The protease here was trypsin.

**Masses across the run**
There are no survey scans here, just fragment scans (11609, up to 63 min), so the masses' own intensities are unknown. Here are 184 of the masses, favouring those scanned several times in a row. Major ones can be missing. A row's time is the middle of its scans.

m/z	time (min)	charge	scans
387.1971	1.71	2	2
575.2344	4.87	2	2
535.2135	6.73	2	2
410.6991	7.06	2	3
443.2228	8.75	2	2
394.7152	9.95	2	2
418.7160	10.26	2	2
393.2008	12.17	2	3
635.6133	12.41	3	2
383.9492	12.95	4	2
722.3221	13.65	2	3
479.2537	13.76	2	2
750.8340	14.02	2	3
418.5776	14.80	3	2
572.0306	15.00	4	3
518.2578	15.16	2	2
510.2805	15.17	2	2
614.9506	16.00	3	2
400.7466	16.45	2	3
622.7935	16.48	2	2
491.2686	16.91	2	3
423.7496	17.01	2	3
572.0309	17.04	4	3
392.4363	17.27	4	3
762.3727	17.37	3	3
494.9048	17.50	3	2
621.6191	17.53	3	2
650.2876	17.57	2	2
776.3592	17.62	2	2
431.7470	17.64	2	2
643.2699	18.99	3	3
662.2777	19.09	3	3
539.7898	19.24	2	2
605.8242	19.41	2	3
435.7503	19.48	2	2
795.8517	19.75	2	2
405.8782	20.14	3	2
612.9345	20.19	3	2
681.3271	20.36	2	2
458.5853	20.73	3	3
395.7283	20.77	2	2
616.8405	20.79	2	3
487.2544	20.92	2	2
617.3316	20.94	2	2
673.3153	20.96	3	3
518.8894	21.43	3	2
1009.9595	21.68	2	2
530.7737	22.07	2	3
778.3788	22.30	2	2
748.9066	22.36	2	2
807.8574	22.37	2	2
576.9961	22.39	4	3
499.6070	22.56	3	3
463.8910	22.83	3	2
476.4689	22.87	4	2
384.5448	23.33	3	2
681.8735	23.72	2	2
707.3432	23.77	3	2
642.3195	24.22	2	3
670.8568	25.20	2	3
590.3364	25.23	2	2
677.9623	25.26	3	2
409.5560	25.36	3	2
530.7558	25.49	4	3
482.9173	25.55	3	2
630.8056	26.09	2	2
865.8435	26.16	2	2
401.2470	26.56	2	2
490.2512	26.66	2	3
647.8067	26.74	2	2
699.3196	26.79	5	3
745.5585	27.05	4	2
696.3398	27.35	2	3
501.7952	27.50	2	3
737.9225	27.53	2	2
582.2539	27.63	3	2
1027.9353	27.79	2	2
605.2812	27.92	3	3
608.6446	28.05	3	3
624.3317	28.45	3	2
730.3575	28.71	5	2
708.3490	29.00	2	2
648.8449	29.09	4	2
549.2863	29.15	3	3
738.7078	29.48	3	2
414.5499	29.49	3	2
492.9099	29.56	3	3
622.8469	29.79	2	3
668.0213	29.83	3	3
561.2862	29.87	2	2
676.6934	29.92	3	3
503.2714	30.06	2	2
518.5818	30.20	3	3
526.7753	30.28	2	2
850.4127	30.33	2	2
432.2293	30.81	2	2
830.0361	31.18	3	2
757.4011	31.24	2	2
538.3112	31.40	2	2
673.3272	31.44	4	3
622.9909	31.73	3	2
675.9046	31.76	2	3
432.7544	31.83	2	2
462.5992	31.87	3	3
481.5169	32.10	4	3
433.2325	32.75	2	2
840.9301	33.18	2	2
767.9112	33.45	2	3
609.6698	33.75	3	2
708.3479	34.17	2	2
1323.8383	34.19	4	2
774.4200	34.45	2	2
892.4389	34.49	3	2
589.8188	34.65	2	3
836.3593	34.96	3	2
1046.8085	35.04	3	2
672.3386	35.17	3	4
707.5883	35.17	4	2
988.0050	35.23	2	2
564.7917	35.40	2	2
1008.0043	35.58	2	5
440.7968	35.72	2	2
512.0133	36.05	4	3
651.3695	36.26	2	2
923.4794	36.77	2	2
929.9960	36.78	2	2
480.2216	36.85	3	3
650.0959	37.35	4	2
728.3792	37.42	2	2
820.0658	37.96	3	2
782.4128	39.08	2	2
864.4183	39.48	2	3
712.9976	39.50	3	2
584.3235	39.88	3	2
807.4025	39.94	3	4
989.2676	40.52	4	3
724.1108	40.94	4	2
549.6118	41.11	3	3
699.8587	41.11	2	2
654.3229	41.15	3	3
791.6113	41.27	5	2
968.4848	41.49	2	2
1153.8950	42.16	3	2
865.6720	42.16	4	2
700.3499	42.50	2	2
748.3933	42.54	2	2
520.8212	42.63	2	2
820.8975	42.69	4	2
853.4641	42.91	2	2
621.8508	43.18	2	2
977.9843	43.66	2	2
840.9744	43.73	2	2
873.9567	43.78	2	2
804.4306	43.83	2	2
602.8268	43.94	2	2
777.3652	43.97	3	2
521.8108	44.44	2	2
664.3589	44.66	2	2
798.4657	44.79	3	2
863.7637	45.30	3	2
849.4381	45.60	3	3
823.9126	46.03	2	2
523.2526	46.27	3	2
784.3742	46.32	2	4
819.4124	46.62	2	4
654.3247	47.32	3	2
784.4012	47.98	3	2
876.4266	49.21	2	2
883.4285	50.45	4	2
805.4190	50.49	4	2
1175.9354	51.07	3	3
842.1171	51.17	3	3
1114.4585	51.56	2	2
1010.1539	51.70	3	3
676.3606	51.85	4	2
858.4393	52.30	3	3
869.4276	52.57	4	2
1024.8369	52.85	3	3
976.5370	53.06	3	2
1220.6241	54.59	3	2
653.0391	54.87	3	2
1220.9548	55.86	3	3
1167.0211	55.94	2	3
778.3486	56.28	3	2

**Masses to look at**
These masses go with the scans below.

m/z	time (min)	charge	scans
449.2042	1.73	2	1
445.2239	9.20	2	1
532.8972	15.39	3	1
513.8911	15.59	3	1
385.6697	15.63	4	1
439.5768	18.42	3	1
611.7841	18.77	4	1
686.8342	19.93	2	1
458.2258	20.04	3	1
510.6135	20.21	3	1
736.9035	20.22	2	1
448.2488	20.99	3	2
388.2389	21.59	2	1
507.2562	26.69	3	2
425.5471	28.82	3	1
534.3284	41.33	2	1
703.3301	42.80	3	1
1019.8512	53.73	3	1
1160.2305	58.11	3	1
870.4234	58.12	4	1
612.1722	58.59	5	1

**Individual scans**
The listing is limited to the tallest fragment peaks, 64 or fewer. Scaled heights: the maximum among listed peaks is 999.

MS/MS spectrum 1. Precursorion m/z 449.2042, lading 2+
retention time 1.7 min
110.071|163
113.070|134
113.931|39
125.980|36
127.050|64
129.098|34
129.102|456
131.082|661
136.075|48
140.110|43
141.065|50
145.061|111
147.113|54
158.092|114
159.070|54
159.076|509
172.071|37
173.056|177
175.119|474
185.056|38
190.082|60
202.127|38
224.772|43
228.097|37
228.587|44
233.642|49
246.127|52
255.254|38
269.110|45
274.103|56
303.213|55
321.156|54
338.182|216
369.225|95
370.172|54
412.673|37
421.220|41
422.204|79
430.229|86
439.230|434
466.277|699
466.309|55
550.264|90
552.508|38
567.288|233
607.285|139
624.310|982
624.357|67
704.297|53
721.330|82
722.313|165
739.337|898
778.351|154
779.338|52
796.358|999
Sequences that fit:
1) TGN[Deamidated]GQTYR [0.90]
Fragment matches: 131.082 a_2, 136.075 immonium Y, 141.065 b_2-18, 145.061 int. GN[Deamidated]-28, 158.092 y_1-17, 159.076 b_2, 173.056 int. GN[Deamidated], 175.119 y_1, 274.103 b_3, 321.156 y_2-17, 338.182 y_2, 370.172 y_6^2+, 421.220 y_3-18, 422.204 y_3-17, 439.230 y_3, 550.264 y_4-17, 567.288 y_4, 607.285 y_5-17, 624.310 y_5, 721.330 y_6-18, 722.313 y_6-17, 739.337 y_6, 778.351 y_7-18, 779.338 y_7-17, 796.358 y_7

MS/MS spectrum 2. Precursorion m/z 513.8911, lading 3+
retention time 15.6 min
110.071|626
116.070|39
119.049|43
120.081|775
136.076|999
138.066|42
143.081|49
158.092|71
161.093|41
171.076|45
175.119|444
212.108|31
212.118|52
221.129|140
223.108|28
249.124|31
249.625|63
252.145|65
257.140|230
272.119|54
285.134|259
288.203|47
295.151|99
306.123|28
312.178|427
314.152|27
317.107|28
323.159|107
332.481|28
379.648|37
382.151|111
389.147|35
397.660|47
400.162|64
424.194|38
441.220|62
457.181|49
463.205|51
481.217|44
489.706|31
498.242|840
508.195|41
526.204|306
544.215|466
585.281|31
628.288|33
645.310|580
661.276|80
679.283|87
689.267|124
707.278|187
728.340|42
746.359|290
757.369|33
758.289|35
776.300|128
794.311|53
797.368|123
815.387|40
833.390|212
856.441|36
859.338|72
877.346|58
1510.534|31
Sequences that fit:
1) HFDGSYSTFGEHR [0.99]
Fragment matches: 110.071 immonium H, 120.081 immonium F, 136.076 immonium Y, 158.092 y_1-17, 175.119 y_1, 212.108 y_3-18^2+, 221.129 int. TF-28, 249.124 int. TF, 249.625 y_4^2+, 257.140 a_2, 285.134 b_2, 295.151 y_2-17, 312.178 y_2, 314.152 y_5-18^2+, 323.159 y_5^2+, 382.151 b_3-18, 397.660 b_7^2+, 400.162 b_3, 424.194 y_3-17, 441.220 y_3, 457.181 b_4, 481.217 y_4-17, 498.242 y_4, 526.204 b_5-18, 544.215 b_5, 628.288 y_5-17, 645.310 y_5, 679.283 a_6, 689.267 b_6-18, 707.278 b_6, 746.359 y_6, 776.300 b_7-18, 794.311 b_7, 815.387 y_7-18, 833.390 y_7, 877.346 b_8-18

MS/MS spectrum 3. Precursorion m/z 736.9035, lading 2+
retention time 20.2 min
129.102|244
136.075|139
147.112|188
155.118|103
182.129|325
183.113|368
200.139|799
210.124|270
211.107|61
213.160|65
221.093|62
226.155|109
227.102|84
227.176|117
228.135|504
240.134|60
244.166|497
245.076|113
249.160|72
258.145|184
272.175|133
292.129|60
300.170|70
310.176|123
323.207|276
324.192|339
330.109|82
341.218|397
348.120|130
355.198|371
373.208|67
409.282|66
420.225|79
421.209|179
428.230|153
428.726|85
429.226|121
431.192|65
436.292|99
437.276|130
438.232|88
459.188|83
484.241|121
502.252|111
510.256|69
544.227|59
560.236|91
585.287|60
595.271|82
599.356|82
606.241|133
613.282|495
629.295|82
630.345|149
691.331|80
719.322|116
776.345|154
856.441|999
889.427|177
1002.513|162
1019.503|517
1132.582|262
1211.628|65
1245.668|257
Sequences that fit:
1) QVLLYPEKEEPK [0.99]
Fragment matches: 129.102 y_1-18, 136.075 immonium Y, 147.112 y_1, 200.139 a_2, 210.124 b_2-18, 211.107 b_2-17, 213.160 int. VL, 226.155 y_2-18, 227.102 int. PE, 227.176 int. LL, 228.135 b_2, 240.134 int. EK-18, 244.166 y_2, 258.145 int. EK, 323.207 b_3-18, 324.192 b_3-17, 341.218 b_3, 355.198 y_3-18, 373.208 y_3, 428.726 y_7^2+, 436.292 b_4-18, 437.276 b_4-17, 484.241 y_4-18, 502.252 y_4, 510.256 y_8^2+, 599.356 b_5-18, 613.282 int. PEKEE, 630.345 y_5, 856.441 y_7, 1019.503 y_8, 1132.582 y_9, 1211.628 b_10-18, 1245.668 y_10

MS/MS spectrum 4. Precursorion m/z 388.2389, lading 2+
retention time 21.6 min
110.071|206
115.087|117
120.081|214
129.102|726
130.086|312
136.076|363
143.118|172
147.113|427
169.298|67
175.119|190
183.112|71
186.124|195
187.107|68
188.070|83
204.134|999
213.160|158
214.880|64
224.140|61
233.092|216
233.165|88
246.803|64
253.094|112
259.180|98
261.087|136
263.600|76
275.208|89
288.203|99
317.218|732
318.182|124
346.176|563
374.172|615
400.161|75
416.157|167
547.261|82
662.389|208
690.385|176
Sequences that fit:
1) IS[Dehydrated]YIIGK [0.45]
2) LS[Dehydrated]YIIGK [0.45]
Fragment matches under the best match: 129.102 y_1-18, 130.086 y_1-17, 136.076 immonium Y, 147.113 y_1, 183.112 b_2, 186.124 y_2-18, 187.107 y_2-17, 204.134 y_2, 233.092 int. S[Dehydrated]Y, 317.218 y_3, 318.182 a_3, 346.176 b_3, 662.389 y_6

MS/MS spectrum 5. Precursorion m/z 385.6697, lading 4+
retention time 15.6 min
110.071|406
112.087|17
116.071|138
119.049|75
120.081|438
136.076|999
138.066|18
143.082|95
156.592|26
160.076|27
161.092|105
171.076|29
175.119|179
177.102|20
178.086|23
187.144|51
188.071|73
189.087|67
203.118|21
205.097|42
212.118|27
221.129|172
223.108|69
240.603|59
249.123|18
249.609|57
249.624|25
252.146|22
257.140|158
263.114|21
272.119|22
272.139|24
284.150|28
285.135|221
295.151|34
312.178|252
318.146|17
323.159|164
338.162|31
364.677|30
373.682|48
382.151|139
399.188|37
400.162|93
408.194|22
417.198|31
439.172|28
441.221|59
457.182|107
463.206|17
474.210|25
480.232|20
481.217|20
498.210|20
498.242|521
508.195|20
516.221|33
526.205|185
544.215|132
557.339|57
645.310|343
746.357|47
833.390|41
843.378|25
The same neutral mass as scan 2, in a different charge state and at about the same time. The peaks in common include scan 2's y_2, y_3, y_4, y_4^2+, y_5, y_5^2+, y_6 and y_7.
Sequences that fit:
1) HFDGSYSTFGEHR [0.99]
Fragment matches: 110.071 immonium H, 112.087 immonium R-17, 120.081 immonium F, 136.076 immonium Y, 156.592 y_2^2+, 161.092 int. ST-28, 171.076 int. ST-18, 175.119 y_1, 177.102 int. FG-28, 189.087 int. ST, 205.097 int. FG, 221.129 int. TF-28, 249.123 int. TF, 249.624 y_4^2+, 257.140 a_2, 285.135 b_2, 295.151 y_2-17, 312.178 y_2, 323.159 y_5^2+, 364.677 y_6-18^2+, 373.682 y_6^2+, 382.151 b_3-18, 400.162 b_3, 408.194 y_7-18^2+, 417.198 y_7^2+, 439.172 b_4-18, 441.221 y_3, 457.182 b_4, 480.232 y_4-18, 481.217 y_4-17, 498.242 y_4, 516.221 a_5, 526.205 b_5-18, 544.215 b_5, 645.310 y_5, 746.357 y_6, 833.390 y_7

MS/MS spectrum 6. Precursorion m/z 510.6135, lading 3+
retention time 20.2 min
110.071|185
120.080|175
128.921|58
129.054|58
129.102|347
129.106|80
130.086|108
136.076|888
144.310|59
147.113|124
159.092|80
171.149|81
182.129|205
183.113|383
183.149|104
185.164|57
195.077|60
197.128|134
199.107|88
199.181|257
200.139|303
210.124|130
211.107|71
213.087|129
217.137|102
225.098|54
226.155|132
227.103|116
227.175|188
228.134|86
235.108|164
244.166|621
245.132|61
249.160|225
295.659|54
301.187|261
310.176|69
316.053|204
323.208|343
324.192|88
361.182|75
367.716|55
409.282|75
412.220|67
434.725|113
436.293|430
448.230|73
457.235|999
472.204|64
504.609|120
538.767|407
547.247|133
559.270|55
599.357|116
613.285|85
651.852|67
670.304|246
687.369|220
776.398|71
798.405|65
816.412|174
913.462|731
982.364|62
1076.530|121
Relative to scan 3, this peptide measures about 57.03 Da heavier. Recurring here: scan 3's b_2, y_1 and y_2. Shifted by that mass, divided by the ion's charge: that scan's y_4 to 559.270, y_5 to 687.369, y_7 to 913.462, y_7^2+ to 457.235, y_8 to 1076.530.
Sequences that fit:
1) QVLLYPEKEE[Carbamidomethyl]PK [0.65]
2) QVLLYPEKE[Carbamidomethyl]EPK [0.10]
Fragment matches under the best match: 129.102 y_1-18, 130.086 y_1-17, 136.076 immonium Y, 147.113 y_1, 199.107 int. PE-28, 199.181 int. LL-28, 200.139 a_2, 210.124 b_2-18, 211.107 b_2-17, 226.155 y_2-18, 227.103 int. PE, 227.175 int. LL, 228.134 b_2, 244.166 y_2, 323.208 b_3-18, 324.192 b_3-17, 412.220 y_3-18, 436.293 b_4-18, 448.230 y_7-18^2+, 457.235 y_7^2+, 504.609 precursor-18^3+, 538.767 y_8^2+, 559.270 y_4, 599.357 b_5-18, 651.852 y_10^2+, 670.304 int. PEKEE[Carbamidomethyl], 687.369 y_5, 798.405 y_6-18, 816.412 y_6, 913.462 y_7, 1076.530 y_8

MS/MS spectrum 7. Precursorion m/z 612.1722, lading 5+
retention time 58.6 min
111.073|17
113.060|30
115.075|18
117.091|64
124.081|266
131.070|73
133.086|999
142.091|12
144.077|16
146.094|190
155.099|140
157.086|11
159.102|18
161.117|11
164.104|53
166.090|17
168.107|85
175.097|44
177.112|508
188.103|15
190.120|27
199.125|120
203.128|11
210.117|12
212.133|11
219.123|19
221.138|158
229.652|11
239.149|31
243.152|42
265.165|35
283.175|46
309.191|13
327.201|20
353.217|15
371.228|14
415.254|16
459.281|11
Sequences that fit: no confident match

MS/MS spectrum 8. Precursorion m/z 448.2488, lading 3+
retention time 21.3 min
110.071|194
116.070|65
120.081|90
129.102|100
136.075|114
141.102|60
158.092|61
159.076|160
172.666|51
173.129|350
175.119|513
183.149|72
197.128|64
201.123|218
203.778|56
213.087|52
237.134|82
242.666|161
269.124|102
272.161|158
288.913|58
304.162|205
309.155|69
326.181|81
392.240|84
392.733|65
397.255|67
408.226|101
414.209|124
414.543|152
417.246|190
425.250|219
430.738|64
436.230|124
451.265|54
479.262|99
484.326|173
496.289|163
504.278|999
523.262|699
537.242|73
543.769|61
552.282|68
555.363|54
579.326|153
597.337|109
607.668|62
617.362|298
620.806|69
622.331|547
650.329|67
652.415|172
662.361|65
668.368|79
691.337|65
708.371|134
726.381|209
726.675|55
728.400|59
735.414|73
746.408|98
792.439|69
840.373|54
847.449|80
Sequences that fit:
1) [Delta:H(2)C(2)]-KGNVATEISIER [0.75]
Fragment matches: 158.092 y_1-17, 173.129 int. IS-28, 175.119 y_1, 201.123 int. IS, 272.161 int. VAT, 304.162 y_2, 309.155 b_3-17, 326.181 b_3, 397.255 a_4, 408.226 b_4-17, 417.246 y_3, 425.250 b_4, 479.262 b_5-17, 496.289 b_5, 504.278 y_4, 579.326 b_6-18, 597.337 b_6, 617.362 y_5, 708.371 b_7-18, 726.381 b_7, 728.400 y_6-18, 746.408 y_6, 847.449 y_7

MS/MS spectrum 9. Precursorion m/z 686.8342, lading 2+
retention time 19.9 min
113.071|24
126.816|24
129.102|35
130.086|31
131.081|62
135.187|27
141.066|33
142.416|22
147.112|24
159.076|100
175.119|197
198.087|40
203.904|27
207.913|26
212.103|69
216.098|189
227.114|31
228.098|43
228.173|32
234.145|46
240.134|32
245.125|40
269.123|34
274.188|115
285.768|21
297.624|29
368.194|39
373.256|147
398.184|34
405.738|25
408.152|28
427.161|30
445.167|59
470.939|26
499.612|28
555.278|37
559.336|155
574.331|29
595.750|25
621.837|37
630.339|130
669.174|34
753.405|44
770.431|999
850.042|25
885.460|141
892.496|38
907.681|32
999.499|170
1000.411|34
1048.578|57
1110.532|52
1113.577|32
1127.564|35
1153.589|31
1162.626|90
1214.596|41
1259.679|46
Sequences that fit:
1) GTSQNDPNWVVR [0.99]
Fragment matches: 131.081 a_2, 141.066 b_2-18, 159.076 b_2, 175.119 y_1, 198.087 int. SQ-18, 212.103 int. PN, 216.098 int. SQ, 228.098 b_3-18, 274.188 y_2, 373.256 y_3, 398.184 int. PNW, 445.167 int. SQND, 555.278 y_9-18^2+, 559.336 y_4, 753.405 y_6-17, 770.431 y_6, 885.460 y_7, 999.499 y_8, 1000.411 b_9, 1110.532 y_9-17, 1127.564 y_9, 1214.596 y_10

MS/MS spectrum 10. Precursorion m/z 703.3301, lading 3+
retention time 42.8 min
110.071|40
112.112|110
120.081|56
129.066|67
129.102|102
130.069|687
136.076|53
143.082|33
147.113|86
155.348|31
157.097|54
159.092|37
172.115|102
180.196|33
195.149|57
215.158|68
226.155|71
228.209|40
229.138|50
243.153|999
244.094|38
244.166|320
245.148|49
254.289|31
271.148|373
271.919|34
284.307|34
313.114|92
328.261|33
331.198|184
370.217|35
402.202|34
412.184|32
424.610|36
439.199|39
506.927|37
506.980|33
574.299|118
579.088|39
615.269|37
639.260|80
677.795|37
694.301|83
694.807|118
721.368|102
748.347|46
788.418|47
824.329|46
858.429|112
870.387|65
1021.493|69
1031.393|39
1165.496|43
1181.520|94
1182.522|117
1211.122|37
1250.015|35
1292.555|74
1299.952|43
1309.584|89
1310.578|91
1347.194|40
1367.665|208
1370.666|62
Sequences that fit:
1) [Delta:H(2)C(2)]-IMVGADSVQC[Carbamidomethyl]YHFGWSPK [0.85]
Fragment matches: 110.071 immonium H, 112.112 a_1, 120.081 immonium F, 129.066 int. GA, 129.102 y_1-18, 136.076 immonium Y, 147.113 y_1, 157.097 y_3-18^2+, 159.092 immonium W, 226.155 y_2-18, 243.153 a_2, 244.094 int. GAD, 244.166 y_2, 271.148 b_2, 331.198 y_3, 370.217 b_3, 574.299 y_5, 721.368 y_6, 748.347 y_12^2+, 858.429 y_7, 1021.493 y_8, 1181.520 y_9, 1182.522 y_9 isotope, 1292.555 y_10-17, 1309.584 y_10, 1310.578 y_10 isotope

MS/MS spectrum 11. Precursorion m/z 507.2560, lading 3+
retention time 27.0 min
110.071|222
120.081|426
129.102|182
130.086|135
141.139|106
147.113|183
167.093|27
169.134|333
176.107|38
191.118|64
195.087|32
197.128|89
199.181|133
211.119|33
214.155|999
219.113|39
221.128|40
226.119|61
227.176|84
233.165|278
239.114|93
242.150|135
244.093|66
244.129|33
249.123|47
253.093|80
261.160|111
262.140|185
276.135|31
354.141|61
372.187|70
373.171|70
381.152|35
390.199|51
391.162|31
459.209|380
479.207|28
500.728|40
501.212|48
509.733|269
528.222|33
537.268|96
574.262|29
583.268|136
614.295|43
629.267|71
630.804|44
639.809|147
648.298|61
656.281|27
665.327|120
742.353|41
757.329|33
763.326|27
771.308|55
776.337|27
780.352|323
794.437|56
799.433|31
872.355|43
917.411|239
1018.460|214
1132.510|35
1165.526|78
Sequences that fit:
1) [Carbamidomethyl]-ALLFTHDQFQDK [0.70]
Fragment matches: 110.071 immonium H, 120.081 immonium F, 129.102 y_1-18, 130.086 y_1-17, 147.113 y_1, 199.181 int. LL-28, 211.119 int. TH-28, 214.155 a_2, 221.128 int. FT-28, 227.176 int. LL, 233.165 int. LF-28, 239.114 int. TH, 242.150 b_2, 244.093 int. DQ, 244.129 y_2-18, 249.123 int. FT, 253.093 int. HD, 261.160 int. LF, 262.140 y_2, 276.135 int. QF, 354.141 int. THD, 372.187 y_3-18, 373.171 y_3-17, 381.152 int. HDQ, 390.199 y_3, 391.162 int. DQF, 459.209 y_7^2+, 500.728 y_8-18^2+, 501.212 int. FTHD, 509.733 y_8^2+, 528.222 int. HDQF, 537.268 y_4, 574.262 y_9-18^2+, 583.268 y_9^2+, 630.804 y_10-18^2+, 639.809 y_10^2+, 648.298 y_5-17, 665.327 y_5, 763.326 y_6-17, 780.352 y_6, 917.411 y_7, 1018.460 y_8, 1165.526 y_9

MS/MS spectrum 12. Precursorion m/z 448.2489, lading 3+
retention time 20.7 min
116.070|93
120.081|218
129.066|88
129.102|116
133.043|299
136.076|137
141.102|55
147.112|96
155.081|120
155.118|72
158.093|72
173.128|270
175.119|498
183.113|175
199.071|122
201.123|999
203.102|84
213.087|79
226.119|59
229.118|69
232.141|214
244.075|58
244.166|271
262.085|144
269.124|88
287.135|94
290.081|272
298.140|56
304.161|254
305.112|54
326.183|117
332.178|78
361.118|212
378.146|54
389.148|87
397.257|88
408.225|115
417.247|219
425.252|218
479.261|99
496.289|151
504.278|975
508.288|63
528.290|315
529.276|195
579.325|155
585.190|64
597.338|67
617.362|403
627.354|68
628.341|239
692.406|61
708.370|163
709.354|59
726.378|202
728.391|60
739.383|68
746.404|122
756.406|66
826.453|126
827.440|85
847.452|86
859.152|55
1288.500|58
Sequences that fit:
1) [Delta:H(2)C(2)]-KGNVATEISIER [0.85]
Fragment matches: 155.081 b_3-17^2+, 155.118 b_1, 158.093 y_1-17, 173.128 int. IS-28, 175.119 y_1, 183.113 int. IS-18, 201.123 int. IS, 287.135 y_2-17, 304.161 y_2, 326.183 b_3, 397.257 a_4, 408.225 b_4-17, 417.247 y_3, 425.252 b_4, 479.261 b_5-17, 496.289 b_5, 504.278 y_4, 579.325 b_6-18, 597.338 b_6, 617.362 y_5, 708.370 b_7-18, 709.354 b_7-17, 726.378 b_7, 728.391 y_6-18, 746.404 y_6, 847.452 y_7

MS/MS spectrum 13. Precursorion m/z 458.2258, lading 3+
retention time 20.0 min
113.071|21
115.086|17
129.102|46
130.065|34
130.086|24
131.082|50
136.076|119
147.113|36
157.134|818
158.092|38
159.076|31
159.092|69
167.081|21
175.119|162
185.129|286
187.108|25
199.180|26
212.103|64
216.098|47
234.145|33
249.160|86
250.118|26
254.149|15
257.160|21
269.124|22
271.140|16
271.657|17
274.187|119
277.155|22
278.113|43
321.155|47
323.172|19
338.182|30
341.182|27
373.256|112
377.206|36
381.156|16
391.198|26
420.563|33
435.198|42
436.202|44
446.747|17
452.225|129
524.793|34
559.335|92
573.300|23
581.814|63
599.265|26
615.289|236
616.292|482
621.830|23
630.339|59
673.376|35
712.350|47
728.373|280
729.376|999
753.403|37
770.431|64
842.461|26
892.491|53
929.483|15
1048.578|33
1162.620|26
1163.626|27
Same neutral mass as scan 9, in a different charge state and at about the same time. Recurring here: that scan's b_2, y_1, y_2, y_3, y_4 and y_6.
Sequences that fit:
1) GTSQNDPNWVVR [0.99]
Fragment matches: 131.082 a_2, 158.092 y_1-17, 159.076 b_2, 159.092 immonium W, 175.119 y_1, 257.160 y_2-17, 271.657 y_4-17^2+, 274.187 y_2, 373.256 y_3, 377.206 y_6-17^2+, 452.225 precursor-18^3+, 559.335 y_4, 673.376 y_5, 753.403 y_6-17, 770.431 y_6

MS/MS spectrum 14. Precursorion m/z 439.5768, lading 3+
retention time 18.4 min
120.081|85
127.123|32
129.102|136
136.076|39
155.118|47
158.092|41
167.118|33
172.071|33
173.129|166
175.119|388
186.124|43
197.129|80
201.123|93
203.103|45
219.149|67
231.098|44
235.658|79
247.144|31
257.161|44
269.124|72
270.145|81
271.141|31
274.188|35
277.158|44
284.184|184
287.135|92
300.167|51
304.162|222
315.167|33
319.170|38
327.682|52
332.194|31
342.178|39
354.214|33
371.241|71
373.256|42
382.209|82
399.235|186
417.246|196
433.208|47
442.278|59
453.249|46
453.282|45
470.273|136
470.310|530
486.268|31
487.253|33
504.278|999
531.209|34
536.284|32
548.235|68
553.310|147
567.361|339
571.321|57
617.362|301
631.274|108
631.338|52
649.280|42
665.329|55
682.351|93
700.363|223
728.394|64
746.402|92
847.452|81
Against scan 12, the neutral mass is about 26.02 Da lighter. Recurring here: that scan's y_1, y_2, y_3, y_4, y_5, y_6 and y_7. Moved by the same mass: that scan's b_3 to 300.167, b_4 to 399.235, b_5 to 470.273, b_6 to 571.321, b_7 to 700.363.
Sequences that fit:
1) KGNVATEISIER [0.99]
Fragment matches: 158.092 y_1-17, 172.071 int. GN, 173.129 int. IS-28, 175.119 y_1, 186.124 b_2, 201.123 int. IS, 203.103 int. TE-28, 231.098 int. TE, 271.141 int. GNV, 277.158 b_6-18^2+, 287.135 y_2-17, 300.167 b_3, 304.162 y_2, 342.178 int. GNVA, 371.241 a_4, 382.209 b_4-17, 399.235 b_4, 417.246 y_3, 442.278 a_5, 453.249 b_5-17, 470.273 b_5, 486.268 y_4-18, 487.253 y_4-17, 504.278 y_4, 553.310 b_6-18, 571.321 b_6, 617.362 y_5, 682.351 b_7-18, 700.363 b_7, 728.394 y_6-18, 746.402 y_6, 847.452 y_7

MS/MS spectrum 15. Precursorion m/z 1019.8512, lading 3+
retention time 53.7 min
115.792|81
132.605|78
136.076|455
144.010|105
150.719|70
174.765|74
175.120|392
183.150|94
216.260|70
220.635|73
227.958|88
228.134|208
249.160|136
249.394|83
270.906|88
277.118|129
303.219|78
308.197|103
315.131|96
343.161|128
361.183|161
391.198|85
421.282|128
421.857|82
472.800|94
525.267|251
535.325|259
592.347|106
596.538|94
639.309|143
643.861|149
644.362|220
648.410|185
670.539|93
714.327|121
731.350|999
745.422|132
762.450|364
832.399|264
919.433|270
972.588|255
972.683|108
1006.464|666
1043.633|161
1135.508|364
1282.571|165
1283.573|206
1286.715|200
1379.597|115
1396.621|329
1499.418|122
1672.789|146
Sequences that fit:
1) VAGPPILNPIANEVYLNFESSTPC[Carbamidomethyl]LADR [0.99]
Fragment matches: 136.076 immonium Y, 175.120 y_1, 228.134 b_3, 277.118 int. FE, 308.197 int. PPI, 315.131 int. ANE, 343.161 int. NEV, 361.183 y_3, 391.198 int. YLN, 421.282 int. PPIL, 525.267 int. PIANE, 535.325 b_6, 648.410 b_7, 714.327 y_6-17, 731.350 y_6, 745.422 b_8-17, 762.450 b_8, 832.399 y_7, 919.433 y_8, 972.588 b_10, 1006.464 y_9, 1043.633 b_11, 1135.508 y_10, 1282.571 y_11, 1283.573 y_11 isotope, 1286.715 b_13, 1379.597 y_12-17, 1396.621 y_12

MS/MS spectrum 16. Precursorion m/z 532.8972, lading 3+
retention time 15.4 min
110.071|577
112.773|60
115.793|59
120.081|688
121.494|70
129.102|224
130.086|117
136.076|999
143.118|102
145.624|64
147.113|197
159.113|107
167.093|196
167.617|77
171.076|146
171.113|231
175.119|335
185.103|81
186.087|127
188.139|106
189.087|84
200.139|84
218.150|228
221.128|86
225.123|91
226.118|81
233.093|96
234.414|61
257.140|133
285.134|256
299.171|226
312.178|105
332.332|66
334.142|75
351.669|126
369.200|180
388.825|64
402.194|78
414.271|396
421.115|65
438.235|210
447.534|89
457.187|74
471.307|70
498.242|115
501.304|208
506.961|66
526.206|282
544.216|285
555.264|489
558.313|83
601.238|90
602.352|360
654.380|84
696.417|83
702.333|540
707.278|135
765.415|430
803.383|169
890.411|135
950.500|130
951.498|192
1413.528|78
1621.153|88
Compared with scan 2, this peptide measures about 57.02 Da heavier. Recurring here: scan 2's b_2, b_4, b_5, b_6 and y_1. Moved by the same mass, divided by the ion's charge: that scan's y_2 to 369.200, y_3 to 498.242, y_4 to 555.264, y_5 to 702.333, y_5^2+ to 351.669.
Sequences that fit:
1) HFDGSYSTFGEH[Carbamidomethyl]R [0.70]
Fragment matches: 110.071 immonium H, 120.081 immonium F, 136.076 immonium Y, 171.076 int. ST-18, 175.119 y_1, 185.103 y_2^2+, 189.087 int. ST, 257.140 a_2, 285.134 b_2, 334.142 int. FGE, 351.669 y_5^2+, 369.200 y_2, 402.194 y_6^2+, 457.187 b_4, 498.242 y_3, 526.206 b_5-18, 544.216 b_5, 555.264 y_4, 702.333 y_5, 707.278 b_6, 803.383 y_6, 890.411 y_7

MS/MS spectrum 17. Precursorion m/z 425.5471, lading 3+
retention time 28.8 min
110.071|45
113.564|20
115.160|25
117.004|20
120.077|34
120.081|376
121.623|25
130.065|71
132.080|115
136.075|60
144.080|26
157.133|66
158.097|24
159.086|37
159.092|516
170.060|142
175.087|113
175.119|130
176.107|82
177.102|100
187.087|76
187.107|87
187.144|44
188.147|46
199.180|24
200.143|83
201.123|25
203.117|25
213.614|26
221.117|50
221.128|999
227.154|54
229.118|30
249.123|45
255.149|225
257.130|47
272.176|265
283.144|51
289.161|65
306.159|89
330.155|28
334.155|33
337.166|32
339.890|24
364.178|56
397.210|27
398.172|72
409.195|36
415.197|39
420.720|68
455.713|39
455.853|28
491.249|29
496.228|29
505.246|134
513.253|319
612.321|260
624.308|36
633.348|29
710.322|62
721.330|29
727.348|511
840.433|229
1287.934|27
Sequences that fit:
1) TFWLDVSHNR [0.99]
Fragment matches: 110.071 immonium H, 120.081 immonium F, 159.092 immonium W, 175.119 y_1, 187.107 int. VS, 201.123 int. LD-28, 213.614 y_3^2+, 221.128 a_2, 229.118 int. LD, 249.123 b_2, 257.130 y_4^2+, 289.161 y_2, 306.159 int. FW-28, 334.155 int. FW, 364.178 y_6^2+, 409.195 y_3-17, 415.197 int. WLD, 420.720 y_7^2+, 496.228 y_4-17, 505.246 y_8-17^2+, 513.253 y_4, 612.321 y_5, 710.322 y_6-17, 727.348 y_6, 840.433 y_7

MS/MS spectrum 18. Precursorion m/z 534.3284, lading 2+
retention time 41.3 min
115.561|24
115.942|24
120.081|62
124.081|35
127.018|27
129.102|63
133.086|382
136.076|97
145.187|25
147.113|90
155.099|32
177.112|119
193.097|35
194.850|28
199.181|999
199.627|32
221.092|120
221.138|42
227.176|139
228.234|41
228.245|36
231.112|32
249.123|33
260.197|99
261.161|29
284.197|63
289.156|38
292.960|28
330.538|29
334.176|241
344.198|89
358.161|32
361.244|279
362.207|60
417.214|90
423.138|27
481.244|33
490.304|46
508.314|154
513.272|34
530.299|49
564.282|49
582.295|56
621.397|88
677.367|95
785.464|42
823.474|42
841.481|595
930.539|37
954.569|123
Sequences that fit:
1) IIGYLFTLK [0.99]
Fragment matches: 120.081 immonium F, 129.102 y_1-18, 136.076 immonium Y, 147.113 y_1, 193.097 int. GY-28, 199.181 a_2, 221.092 int. GY, 227.176 b_2, 231.112 int. FT-18, 249.123 int. FT, 260.197 y_2, 261.161 int. LF, 284.197 b_3, 334.176 int. IGY, 344.198 int. LFT-18, 361.244 y_3, 362.207 int. LFT, 481.244 int. GYLF, 490.304 y_4-18, 508.314 y_4, 621.397 y_5, 823.474 y_7-18, 841.481 y_7, 954.569 y_8

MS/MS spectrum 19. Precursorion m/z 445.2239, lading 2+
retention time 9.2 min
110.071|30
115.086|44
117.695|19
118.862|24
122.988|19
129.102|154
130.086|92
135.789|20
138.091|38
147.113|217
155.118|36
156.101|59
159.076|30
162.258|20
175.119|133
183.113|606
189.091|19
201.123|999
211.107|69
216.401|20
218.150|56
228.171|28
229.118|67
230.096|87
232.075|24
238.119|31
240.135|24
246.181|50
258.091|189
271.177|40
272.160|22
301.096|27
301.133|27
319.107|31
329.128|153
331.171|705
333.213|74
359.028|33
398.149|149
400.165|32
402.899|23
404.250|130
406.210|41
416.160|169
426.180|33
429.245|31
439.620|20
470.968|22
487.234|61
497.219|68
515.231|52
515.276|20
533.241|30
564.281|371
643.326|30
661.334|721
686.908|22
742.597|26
Sequences that fit:
1) EVPC[Carbamidomethyl]ASVK [0.95]
Fragment matches: 129.102 y_1-18, 130.086 y_1-17, 147.113 y_1, 159.076 int. AS, 201.123 a_2, 211.107 b_2-18, 228.171 y_2-18, 229.118 b_2, 230.096 int. PC[Carbamidomethyl]-28, 232.075 int. C[Carbamidomethyl]A, 246.181 y_2, 258.091 int. PC[Carbamidomethyl], 301.096 int. C[Carbamidomethyl]AS-18, 319.107 int. C[Carbamidomethyl]AS, 329.128 int. PC[Carbamidomethyl]A, 331.171 y_6^2+, 333.213 y_3, 404.250 y_4, 416.160 int. PC[Carbamidomethyl]AS, 515.231 int. PC[Carbamidomethyl]ASV, 564.281 y_5, 643.326 y_6-18, 661.334 y_6

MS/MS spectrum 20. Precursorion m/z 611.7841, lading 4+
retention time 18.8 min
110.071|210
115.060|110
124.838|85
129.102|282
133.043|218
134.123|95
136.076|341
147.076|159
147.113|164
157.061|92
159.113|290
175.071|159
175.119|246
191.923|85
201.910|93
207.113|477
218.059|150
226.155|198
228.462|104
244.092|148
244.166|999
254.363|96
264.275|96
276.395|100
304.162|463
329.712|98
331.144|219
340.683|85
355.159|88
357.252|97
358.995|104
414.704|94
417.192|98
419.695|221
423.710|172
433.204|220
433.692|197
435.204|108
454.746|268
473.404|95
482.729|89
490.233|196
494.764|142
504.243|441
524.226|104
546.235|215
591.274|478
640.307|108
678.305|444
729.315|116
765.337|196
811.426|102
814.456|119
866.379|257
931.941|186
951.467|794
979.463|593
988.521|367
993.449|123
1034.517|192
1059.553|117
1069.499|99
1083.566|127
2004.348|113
Sequences that fit:
1) IGC[Carbamidomethyl]SQPPQIDHGTISSSSSAEER as its M+1 isotope [0.90]
Fragment matches: 110.071 immonium H, 133.043 immonium C(cam), 175.119 y_1, 304.162 y_2, 331.144 b_3, 433.204 y_3, 504.243 y_4, 546.235 b_5, 591.274 y_5, 678.305 y_6, 765.337 y_7

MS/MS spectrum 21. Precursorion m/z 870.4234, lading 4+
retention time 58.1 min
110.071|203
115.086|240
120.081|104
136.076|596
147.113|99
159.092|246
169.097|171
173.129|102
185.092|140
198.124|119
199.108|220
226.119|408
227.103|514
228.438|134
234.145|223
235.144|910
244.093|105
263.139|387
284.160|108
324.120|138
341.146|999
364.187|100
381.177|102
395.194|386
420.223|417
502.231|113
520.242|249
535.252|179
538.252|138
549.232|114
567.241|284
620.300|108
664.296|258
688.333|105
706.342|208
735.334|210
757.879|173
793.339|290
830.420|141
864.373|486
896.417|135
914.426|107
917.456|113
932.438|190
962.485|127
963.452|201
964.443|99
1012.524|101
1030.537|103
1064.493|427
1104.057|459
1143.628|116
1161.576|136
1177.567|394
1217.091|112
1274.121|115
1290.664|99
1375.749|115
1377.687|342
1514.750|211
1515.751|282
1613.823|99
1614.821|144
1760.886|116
Sequences that fit:
1) YVTSSPAPEPQDPSVYFVHSILTVAEEDWSK [0.99]
Fragment matches: 110.071 immonium H, 120.081 immonium F, 136.076 immonium Y, 147.113 y_1, 159.092 immonium W, 169.097 int. PA, 185.092 int. SP, 198.124 int. PQ-28, 199.108 int. PE-28, 226.119 int. PQ, 227.103 int. PE, 234.145 y_2, 235.144 a_2, 244.093 int. QD, 263.139 b_2, 284.160 int. PSV, 341.146 int. PQD, 364.187 b_3, 395.194 int. PAPE, 420.223 y_3, 520.242 b_5-18, 535.252 y_4, 538.252 b_5, 567.241 int. PEPQD, 664.296 y_5, 688.333 b_7-18, 706.342 b_7, 757.879 y_13^2+, 793.339 y_6, 864.373 y_7, 914.426 b_9-18, 932.438 b_9, 962.485 y_16^2+, 963.452 y_8, 1064.493 y_9, 1104.057 y_19^2+, 1161.576 y_20^2+, 1177.567 y_10, 1217.091 y_21-17^2+, 1274.121 y_22^2+, 1290.664 y_11, 1377.687 y_12, 1514.750 y_13, 1515.751 y_13 isotope, 1613.823 y_14, 1614.821 y_14 isotope, 1760.886 y_15

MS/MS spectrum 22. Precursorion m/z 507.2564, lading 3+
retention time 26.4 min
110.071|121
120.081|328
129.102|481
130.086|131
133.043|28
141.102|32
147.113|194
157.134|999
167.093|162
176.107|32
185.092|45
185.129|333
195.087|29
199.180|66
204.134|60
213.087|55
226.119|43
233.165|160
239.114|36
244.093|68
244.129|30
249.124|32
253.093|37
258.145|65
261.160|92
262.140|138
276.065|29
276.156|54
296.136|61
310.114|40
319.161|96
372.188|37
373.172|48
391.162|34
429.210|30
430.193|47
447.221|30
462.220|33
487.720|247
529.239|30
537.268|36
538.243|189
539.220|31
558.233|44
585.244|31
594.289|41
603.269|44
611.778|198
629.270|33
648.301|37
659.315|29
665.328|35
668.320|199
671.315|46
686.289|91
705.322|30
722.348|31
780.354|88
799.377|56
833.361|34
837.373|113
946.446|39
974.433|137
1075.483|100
Sequences that fit:
1) ALLFTHDQFQD[Carbamidomethyl]K [0.55]
2) ALLFTH[Carbamidomethyl]DQFQDK [0.05]
Fragment matches under the best match: 110.071 immonium H, 120.081 immonium F, 129.102 y_1-18, 130.086 y_1-17, 147.113 y_1, 157.134 a_2, 185.129 b_2, 233.165 int. LF-28, 239.114 int. TH, 244.093 int. DQ, 249.124 int. FT, 253.093 int. HD, 261.160 int. LF, 319.161 y_2, 391.162 int. DQF, 429.210 y_3-18, 430.193 y_3-17, 447.221 y_3, 487.720 y_7^2+, 529.239 y_8-18^2+, 538.243 y_8^2+, 594.289 y_4, 603.269 y_9-17^2+, 611.778 y_9^2+, 659.315 y_10-18^2+, 668.320 y_10^2+, 705.322 y_5-17, 722.348 y_5, 837.373 y_6, 974.433 y_7, 1075.483 y_8

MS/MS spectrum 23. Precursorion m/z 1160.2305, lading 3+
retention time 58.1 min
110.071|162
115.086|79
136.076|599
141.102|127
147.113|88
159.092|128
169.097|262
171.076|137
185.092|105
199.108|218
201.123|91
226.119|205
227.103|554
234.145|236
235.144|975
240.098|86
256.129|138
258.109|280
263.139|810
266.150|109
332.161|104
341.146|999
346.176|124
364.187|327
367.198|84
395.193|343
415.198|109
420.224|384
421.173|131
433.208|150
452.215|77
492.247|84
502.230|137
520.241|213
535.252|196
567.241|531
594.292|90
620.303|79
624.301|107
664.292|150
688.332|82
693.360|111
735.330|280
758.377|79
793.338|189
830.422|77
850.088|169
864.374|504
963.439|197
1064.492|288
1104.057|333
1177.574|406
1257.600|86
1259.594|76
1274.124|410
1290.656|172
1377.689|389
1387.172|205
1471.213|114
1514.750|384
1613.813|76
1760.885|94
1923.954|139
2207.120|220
Same neutral mass as scan 21, at another charge and at about the same time. Recurring here: scan 21's y_10, y_11, y_12, y_13, y_14, y_15, y_19^2+ and y_22^2+.
Sequences that fit:
1) YVTSSPAPEPQDPSVYFVHSILTVAEEDWSK [0.99]
Fragment matches: 110.071 immonium H, 136.076 immonium Y, 141.102 int. PA-28, 147.113 y_1, 159.092 immonium W, 169.097 int. PA, 185.092 int. SP, 199.108 int. PE-28, 201.123 int. VT, 226.119 int. PQ, 227.103 int. PE, 234.145 y_2, 235.144 a_2, 256.129 int. SPA, 263.139 b_2, 266.150 int. PAP, 341.146 int. PQD, 346.176 b_3-18, 364.187 b_3, 395.193 int. PAPE, 420.224 y_3, 433.208 b_4-18, 452.215 int. PEPQ, 492.247 int. PAPEP, 520.241 b_5-18, 535.252 y_4, 567.241 int. PEPQD, 594.292 int. PSVYF, 620.303 int. PAPEPQ, 624.301 int. PQDPSV, 664.292 y_5, 688.332 b_7-18, 693.360 int. PSVYFV, 793.338 y_6, 864.374 y_7, 963.439 y_8, 1064.492 y_9, 1104.057 y_19^2+, 1177.574 y_10, 1274.124 y_22^2+, 1290.656 y_11, 1377.689 y_12, 1387.172 y_24^2+, 1471.213 y_26^2+, 1514.750 y_13, 1613.813 y_14, 1760.885 y_15, 1923.954 y_16, 2207.120 y_19

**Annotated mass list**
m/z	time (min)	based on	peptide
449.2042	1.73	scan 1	TGN[Deamidated]GQTYR
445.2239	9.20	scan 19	EVPC[Carbamidomethyl]ASVK
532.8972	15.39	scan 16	HFDGSYSTFGEH[Carbamidomethyl]R (uncertain)
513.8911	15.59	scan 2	HFDGSYSTFGEHR
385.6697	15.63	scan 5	HFDGSYSTFGEHR
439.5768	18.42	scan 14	KGNVATEISIER
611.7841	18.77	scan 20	IGC[Carbamidomethyl]SQPPQIDHGTISSSSSAEER as its M+1 isotope
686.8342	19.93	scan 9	GTSQNDPNWVVR
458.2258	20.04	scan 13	GTSQNDPNWVVR
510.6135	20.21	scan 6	QVLLYPEKEE[Carbamidomethyl]PK (uncertain)
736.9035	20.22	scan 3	QVLLYPEKEEPK
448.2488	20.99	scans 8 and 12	[Delta:H(2)C(2)]-KGNVATEISIER
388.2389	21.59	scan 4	IS[Dehydrated]YIIGK (I or L uncertain)
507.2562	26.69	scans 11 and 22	[Carbamidomethyl]-ALLFTHDQFQDK (uncertain)
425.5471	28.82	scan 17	TFWLDVSHNR
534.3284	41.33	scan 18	IIGYLFTLK
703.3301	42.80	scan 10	[Delta:H(2)C(2)]-IMVGADSVQC[Carbamidomethyl]YHFGWSPK
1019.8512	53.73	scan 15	VAGPPILNPIANEVYLNFESSTPC[Carbamidomethyl]LADR
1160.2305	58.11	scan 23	YVTSSPAPEPQDPSVYFVHSILTVAEEDWSK
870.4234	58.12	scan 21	YVTSSPAPEPQDPSVYFVHSILTVAEEDWSK
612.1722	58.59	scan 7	not assigned